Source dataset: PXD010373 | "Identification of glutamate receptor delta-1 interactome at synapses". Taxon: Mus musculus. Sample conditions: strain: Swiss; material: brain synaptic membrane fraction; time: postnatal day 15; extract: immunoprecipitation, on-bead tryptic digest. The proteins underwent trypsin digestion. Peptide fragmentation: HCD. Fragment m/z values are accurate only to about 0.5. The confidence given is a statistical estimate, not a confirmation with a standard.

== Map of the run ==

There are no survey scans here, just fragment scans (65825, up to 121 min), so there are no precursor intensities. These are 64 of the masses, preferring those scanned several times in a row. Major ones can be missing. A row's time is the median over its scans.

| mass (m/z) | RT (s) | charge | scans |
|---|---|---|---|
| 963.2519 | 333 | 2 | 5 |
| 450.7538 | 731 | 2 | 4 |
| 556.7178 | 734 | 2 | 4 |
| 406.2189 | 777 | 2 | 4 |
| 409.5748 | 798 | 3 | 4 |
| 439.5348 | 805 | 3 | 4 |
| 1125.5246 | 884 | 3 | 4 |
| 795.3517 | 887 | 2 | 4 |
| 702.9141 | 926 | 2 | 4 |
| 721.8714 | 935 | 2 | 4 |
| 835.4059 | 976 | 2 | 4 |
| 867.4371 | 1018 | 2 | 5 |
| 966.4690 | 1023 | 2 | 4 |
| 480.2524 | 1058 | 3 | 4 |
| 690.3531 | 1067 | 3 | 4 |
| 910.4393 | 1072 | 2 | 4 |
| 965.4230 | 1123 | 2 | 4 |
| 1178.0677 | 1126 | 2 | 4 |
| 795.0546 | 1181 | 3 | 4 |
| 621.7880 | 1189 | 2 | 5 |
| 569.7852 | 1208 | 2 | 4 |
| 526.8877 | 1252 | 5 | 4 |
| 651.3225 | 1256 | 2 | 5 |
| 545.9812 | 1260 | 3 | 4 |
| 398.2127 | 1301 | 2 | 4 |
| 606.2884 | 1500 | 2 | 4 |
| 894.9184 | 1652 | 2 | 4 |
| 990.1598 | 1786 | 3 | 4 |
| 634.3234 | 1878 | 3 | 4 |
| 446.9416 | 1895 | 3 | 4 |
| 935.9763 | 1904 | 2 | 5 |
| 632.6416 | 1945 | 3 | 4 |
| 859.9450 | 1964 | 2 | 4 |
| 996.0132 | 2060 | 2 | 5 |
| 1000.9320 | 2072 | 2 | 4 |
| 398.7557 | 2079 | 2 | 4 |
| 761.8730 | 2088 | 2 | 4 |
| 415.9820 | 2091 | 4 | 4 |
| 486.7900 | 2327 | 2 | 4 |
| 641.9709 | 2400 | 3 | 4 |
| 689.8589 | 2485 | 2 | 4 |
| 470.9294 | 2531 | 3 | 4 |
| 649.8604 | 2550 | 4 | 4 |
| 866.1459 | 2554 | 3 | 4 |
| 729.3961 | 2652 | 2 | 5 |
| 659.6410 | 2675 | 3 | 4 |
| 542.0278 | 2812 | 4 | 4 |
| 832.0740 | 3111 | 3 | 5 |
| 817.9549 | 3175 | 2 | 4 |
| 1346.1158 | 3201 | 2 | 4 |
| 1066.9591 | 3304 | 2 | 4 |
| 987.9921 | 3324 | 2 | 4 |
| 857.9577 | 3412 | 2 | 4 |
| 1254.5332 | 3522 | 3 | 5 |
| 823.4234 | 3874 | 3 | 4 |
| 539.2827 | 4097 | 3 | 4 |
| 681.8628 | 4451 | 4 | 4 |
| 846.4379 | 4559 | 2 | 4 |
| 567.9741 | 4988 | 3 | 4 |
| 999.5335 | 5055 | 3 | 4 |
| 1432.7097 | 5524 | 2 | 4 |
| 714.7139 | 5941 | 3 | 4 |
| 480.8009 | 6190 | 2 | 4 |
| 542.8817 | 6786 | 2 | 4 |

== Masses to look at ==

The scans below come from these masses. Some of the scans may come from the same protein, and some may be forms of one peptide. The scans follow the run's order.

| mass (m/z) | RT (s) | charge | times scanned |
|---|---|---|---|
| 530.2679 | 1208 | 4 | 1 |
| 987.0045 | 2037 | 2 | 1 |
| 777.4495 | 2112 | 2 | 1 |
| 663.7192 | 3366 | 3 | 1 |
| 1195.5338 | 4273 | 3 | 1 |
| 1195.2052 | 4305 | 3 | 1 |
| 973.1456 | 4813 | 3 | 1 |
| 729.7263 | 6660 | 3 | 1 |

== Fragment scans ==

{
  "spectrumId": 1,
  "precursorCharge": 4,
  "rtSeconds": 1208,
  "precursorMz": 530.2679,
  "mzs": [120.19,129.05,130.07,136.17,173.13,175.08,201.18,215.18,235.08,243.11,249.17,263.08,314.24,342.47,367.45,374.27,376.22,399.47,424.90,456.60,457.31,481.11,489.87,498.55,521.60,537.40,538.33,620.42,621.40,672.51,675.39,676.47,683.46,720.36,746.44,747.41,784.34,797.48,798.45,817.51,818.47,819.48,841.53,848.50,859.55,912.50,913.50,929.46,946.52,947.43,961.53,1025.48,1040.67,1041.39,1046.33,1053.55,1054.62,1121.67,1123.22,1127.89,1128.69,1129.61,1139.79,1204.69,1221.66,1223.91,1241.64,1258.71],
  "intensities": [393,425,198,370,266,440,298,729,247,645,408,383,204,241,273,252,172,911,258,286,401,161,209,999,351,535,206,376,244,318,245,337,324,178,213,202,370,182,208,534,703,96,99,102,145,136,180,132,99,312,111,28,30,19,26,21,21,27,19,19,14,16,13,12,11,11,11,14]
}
Rank 1: ELGERQAEKVQDEGISSGGK selected as M+1 [60%]
Protein: Reticulon-3 (Rtn3, Q9ES97), if the peptide is right
Fragment matches:
m/z 215.18: a2
m/z 243.11: b2
m/z 129.05: y1-H2O
m/z 457.31: b8 2+
m/z 784.34: b7
m/z 521.60: b9 2+
m/z 683.46: b12-H2O 2+
m/z 913.50: b8
m/z 1204.69: y12

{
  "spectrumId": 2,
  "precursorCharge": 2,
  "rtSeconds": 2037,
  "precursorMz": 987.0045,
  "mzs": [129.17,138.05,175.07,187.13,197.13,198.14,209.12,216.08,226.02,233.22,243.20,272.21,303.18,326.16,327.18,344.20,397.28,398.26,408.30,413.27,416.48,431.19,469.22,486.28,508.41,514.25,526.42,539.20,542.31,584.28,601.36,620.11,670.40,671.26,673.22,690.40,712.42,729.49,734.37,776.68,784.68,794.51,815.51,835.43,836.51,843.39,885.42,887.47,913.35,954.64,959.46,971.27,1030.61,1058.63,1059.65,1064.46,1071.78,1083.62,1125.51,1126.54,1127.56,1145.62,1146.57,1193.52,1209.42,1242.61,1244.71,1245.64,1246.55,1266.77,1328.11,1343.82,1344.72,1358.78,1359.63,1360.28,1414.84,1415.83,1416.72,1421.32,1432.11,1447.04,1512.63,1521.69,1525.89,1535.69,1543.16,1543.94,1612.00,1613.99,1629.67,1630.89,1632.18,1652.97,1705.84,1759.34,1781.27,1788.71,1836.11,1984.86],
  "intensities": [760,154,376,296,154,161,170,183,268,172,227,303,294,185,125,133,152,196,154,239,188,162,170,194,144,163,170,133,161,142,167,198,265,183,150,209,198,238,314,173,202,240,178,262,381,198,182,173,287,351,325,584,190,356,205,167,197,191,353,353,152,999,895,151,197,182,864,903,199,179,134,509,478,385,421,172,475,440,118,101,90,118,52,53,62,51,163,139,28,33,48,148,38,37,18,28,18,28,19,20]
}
Rank 1: GSAQSQAVVSSQNEALLGAR [99%]
Protein: Armadillo repeat containing, X-linked 4 (Armcx4, E9PWM3)
Fragment matches:
m/z 1145.62: y11
m/z 1146.57: y11 iso1
m/z 1244.71: y12
m/z 1343.82: y13
m/z 1344.72: y13 iso1
m/z 1414.84: y14
m/z 1415.83: y14 iso1
m/z 175.07: y1
m/z 1058.63: y10
m/z 303.18: y3
m/z 413.27: b5-H2O
m/z 729.49: y7 or b8
m/z 1059.65: y10 iso1
m/z 712.42: b8-NH3 or y7-NH3
m/z 843.39: y8
m/z 398.26: y4-H2O
m/z 326.16: b4-H2O
m/z 216.08: b3
m/z 815.51: y16 2+
m/z 887.47: a10
m/z 431.19: b5
m/z 198.14: b3-H2O
m/z 542.31: b6-NH3
m/z 344.20: b4
m/z 1525.89: y15-NH3
m/z 1652.97: b17-H2O
m/z 1612.00: y16-H2O

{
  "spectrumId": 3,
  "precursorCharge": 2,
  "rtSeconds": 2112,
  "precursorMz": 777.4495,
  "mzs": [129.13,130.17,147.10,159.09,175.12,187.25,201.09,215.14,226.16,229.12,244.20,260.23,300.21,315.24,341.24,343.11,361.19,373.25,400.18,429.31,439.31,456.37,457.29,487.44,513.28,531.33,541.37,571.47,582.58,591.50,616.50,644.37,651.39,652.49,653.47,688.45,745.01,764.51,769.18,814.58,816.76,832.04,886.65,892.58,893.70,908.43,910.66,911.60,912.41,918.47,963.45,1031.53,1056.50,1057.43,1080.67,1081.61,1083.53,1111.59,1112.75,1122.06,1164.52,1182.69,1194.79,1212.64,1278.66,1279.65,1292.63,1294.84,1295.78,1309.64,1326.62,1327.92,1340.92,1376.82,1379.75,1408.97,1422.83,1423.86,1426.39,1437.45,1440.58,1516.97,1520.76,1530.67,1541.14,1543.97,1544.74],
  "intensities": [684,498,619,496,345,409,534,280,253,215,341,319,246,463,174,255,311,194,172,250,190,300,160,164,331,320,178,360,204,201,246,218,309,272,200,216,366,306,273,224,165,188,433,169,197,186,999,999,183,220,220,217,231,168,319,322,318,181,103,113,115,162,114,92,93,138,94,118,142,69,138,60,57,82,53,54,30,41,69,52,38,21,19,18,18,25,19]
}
Rank 1: TGSDLGIPKNPTIIK [98%]
Protein: Reticulon-3 (Rtn3, Q9ES97)
Fragment matches:
m/z 910.66: y8
m/z 129.13: y1-H2O
m/z 147.10: y1
m/z 159.09: b2
m/z 571.47: y5
m/z 513.28: b6-H2O
m/z 531.33: b6
m/z 260.23: y2
m/z 1080.67: y10
m/z 361.19: b4
m/z 343.11: b4-H2O
m/z 644.37: b7
m/z 591.50: b12 2+
m/z 373.25: y3
m/z 892.58: y8-H2O
m/z 1294.84: b13
m/z 1379.75: a14

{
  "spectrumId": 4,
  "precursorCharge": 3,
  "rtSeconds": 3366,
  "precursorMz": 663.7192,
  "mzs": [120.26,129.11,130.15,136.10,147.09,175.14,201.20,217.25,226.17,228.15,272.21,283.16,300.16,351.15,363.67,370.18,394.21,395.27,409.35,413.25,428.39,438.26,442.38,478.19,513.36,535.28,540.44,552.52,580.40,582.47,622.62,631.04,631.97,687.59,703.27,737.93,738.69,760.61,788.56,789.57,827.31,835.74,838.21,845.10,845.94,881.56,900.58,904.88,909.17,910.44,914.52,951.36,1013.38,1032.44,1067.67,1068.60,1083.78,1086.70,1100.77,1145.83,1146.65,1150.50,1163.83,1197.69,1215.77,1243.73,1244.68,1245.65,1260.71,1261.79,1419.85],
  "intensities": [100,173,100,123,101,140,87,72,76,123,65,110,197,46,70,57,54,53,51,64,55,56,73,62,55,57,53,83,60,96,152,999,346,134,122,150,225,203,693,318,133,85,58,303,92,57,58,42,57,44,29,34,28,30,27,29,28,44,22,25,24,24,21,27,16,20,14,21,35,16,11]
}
Rank 1: GNQLTTLPPLQVPGQLRR selected as M+1 [99%]
Protein: Chondroadherin-like protein (Chadl, E9Q7T7)
Fragment matches:
m/z 631.04: y11 2+
m/z 788.56: y14 2+
m/z 845.10: y15 2+
m/z 300.16: b3
m/z 737.93: y13 2+
m/z 175.14: y1
m/z 687.59: y12 2+
m/z 283.16: b3-NH3
m/z 582.47: y10 2+ or b11 2+
m/z 272.21: a3
m/z 909.17: y16 2+
m/z 1260.71: y11
m/z 1245.65: b12-NH3
m/z 1261.79: y11 iso1

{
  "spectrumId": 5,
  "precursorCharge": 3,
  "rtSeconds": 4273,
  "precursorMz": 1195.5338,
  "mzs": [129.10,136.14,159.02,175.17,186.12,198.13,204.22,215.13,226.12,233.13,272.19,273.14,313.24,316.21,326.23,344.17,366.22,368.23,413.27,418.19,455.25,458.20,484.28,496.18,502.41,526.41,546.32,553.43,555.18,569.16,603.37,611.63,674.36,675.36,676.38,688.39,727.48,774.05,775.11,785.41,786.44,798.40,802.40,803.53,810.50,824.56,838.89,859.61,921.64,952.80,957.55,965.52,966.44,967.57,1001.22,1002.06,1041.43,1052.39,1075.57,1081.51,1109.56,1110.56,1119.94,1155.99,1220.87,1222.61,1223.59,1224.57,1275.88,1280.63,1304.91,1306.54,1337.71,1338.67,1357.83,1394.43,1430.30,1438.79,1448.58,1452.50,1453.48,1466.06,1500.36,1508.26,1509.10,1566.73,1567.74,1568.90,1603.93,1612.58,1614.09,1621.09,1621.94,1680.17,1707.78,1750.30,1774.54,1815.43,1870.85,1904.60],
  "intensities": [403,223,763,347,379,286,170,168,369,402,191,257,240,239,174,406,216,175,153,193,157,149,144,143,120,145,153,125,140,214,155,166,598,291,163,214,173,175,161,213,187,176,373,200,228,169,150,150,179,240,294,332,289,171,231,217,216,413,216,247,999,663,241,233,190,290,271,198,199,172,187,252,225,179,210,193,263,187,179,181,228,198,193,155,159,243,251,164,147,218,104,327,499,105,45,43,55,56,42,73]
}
Rank 1: ASGQPQSAAASGDKAFEDWLNDDLGSYQGAQENR selected as M+1 [55%] / ASGQPQSAAASGDKAFEDWLN(+0.98)DDLGSYQGAQENR [30%]
Protein: ADP-ribosylation factor GTPase-activating protein 1 (Arfgap1, Q9EPJ9)
Fragment matches for the leading candidate:
m/z 1109.56: y10
m/z 1110.56: y10 iso1
m/z 674.36: y6
m/z 1052.39: y9
m/z 344.17: b4
m/z 802.40: y7
m/z 175.17: y1
m/z 965.52: y8
m/z 1621.09: y30 2+
m/z 675.36: y6 iso1
m/z 1222.61: y11
m/z 198.13: b3-H2O
m/z 1223.59: y11 iso1
m/z 1567.74: y14 iso1
m/z 1566.73: y14
m/z 316.21: a4
m/z 1337.71: y12
m/z 136.14: immonium Y
m/z 569.16: b6
m/z 785.41: y7-NH3
m/z 803.53: y7 iso1
m/z 418.19: y3
m/z 272.19: y2-NH3
m/z 1338.67: y12 iso1
m/z 798.40: b9
m/z 326.23: b4-H2O
m/z 1508.26: y28 2+
m/z 546.32: y4
m/z 413.27: a5

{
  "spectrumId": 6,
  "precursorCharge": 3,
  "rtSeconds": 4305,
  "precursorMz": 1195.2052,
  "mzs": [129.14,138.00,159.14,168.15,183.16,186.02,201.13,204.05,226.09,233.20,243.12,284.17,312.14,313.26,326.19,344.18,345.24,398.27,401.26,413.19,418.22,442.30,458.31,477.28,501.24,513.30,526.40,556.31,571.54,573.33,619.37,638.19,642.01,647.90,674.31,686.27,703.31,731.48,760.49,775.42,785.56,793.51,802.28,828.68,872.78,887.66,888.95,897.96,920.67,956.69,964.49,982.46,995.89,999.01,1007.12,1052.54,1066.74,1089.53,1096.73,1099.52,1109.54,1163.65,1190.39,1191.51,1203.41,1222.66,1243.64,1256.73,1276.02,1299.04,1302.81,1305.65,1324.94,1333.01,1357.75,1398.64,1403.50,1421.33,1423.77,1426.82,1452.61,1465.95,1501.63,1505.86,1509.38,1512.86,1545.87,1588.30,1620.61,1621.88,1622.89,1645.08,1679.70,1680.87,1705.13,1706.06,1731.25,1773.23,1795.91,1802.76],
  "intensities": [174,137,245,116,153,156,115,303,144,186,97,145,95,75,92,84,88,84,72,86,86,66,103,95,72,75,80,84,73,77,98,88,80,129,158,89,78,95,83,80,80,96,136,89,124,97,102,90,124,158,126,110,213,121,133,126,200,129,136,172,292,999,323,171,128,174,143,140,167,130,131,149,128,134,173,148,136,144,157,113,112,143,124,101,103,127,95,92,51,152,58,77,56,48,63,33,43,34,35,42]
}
Rank 1: ASGQPQSAAASGDKAFEDWLNDDLGSYQGAQENR [90%]
Protein: ADP-ribosylation factor GTPase-activating protein 1 (Arfgap1, Q9EPJ9)
Fragment matches:
m/z 1109.54: y10
m/z 1066.74: b21 2+
m/z 1222.66: y11
m/z 674.31: y6
m/z 1305.65: y23-H2O 2+
m/z 1256.73: b14
m/z 802.28: b17 2+ or y7
m/z 1052.54: y9
m/z 1452.61: y13
m/z 793.51: b17-H2O 2+
m/z 326.19: b4-H2O
m/z 418.22: y3
m/z 344.18: b4
m/z 401.26: y3-NH3
m/z 1679.70: y15
m/z 1620.61: y30 2+
m/z 1680.87: y15 iso1

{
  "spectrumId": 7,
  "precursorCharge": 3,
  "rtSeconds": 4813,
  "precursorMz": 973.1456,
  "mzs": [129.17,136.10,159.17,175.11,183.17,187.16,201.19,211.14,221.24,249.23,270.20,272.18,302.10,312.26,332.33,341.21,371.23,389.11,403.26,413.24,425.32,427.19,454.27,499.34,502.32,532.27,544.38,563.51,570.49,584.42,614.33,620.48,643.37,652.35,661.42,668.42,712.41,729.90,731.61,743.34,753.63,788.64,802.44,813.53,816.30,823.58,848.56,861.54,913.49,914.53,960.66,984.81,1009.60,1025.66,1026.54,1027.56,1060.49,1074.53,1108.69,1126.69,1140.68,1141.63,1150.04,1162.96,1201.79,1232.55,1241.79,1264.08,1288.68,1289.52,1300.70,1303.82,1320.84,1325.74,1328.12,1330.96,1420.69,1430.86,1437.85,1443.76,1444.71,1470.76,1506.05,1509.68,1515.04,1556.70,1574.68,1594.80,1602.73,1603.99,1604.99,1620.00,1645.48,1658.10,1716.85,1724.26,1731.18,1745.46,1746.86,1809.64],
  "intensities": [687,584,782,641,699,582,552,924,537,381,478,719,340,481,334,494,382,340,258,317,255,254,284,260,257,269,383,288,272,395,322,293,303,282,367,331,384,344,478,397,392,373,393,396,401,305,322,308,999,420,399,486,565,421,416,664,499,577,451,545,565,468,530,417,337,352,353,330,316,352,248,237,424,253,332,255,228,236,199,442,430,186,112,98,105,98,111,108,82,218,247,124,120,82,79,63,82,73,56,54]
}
Rank 1: no confident match

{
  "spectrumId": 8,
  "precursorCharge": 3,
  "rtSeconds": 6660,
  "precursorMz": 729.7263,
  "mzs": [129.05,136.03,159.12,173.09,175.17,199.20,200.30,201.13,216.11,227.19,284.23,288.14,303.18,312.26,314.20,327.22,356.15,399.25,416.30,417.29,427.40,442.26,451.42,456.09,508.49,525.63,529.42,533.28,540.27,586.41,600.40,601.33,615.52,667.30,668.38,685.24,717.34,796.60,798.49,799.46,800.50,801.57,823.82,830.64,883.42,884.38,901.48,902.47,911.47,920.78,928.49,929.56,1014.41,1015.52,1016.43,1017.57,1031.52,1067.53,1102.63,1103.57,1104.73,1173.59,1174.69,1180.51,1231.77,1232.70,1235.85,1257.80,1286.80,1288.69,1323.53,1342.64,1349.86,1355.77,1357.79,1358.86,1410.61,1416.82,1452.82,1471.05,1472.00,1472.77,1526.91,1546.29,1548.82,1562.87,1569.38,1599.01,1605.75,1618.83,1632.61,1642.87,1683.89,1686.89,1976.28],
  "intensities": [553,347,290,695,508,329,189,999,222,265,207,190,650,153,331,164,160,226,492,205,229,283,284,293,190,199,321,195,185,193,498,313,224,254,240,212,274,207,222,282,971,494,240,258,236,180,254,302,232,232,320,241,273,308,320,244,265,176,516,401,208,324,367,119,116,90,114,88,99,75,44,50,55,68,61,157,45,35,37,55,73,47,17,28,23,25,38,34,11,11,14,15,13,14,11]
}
Rank 1: AESGASTILALASSQAEALLGAR [99%]
Protein: Armadillo repeat containing, X-linked 4 (Armcx4, E9PWM3)
Fragment matches:
m/z 201.13: b2
m/z 800.50: y8
m/z 173.09: a2
m/z 303.18: y3
m/z 1102.63: y11
m/z 175.17: y1
m/z 600.40: y6
m/z 801.57: y8 iso1
m/z 416.30: y4
m/z 1103.57: y11 iso1
m/z 1173.59: y12
m/z 529.42: y5
m/z 928.49: y9
m/z 1015.52: y10
m/z 451.42: b10 2+
m/z 717.34: b8
m/z 901.48: b10
m/z 929.56: y9 iso1
m/z 883.42: b10-H2O
m/z 911.47: y9-NH3
m/z 399.25: y4-NH3
m/z 288.14: b3
m/z 327.22: b4-H2O
m/z 1286.80: y13
m/z 1357.79: y14
m/z 1471.05: y15
m/z 1452.82: y15-H2O

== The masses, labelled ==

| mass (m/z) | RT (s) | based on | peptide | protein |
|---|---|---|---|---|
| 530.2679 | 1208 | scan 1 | ELGERQAEKVQDEGISSGGK selected as M+1 (uncertain) | Rtn3, if the peptide is right |
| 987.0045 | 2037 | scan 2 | GSAQSQAVVSSQNEALLGAR | Armcx4 |
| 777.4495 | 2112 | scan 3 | TGSDLGIPKNPTIIK | Rtn3 |
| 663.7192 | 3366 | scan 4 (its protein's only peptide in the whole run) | GNQLTTLPPLQVPGQLRR selected as M+1 | Chadl (rests on one peptide) |
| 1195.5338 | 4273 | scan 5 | ASGQPQSAAASGDKAFEDWLNDDLGSYQGAQENR selected as M+1 (uncertain) | Arfgap1 |
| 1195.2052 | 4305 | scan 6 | ASGQPQSAAASGDKAFEDWLNDDLGSYQGAQENR | Arfgap1 |
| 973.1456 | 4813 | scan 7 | unknown | - |
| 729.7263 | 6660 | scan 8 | AESGASTILALASSQAEALLGAR | Armcx4 |

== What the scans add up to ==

- Scans 2 and 8: 2 peptides of Armadillo repeat containing, X-linked 4 (Armcx4, E9PWM3). These scans cover residues 784-806 and 827-846 of its 2356 residues.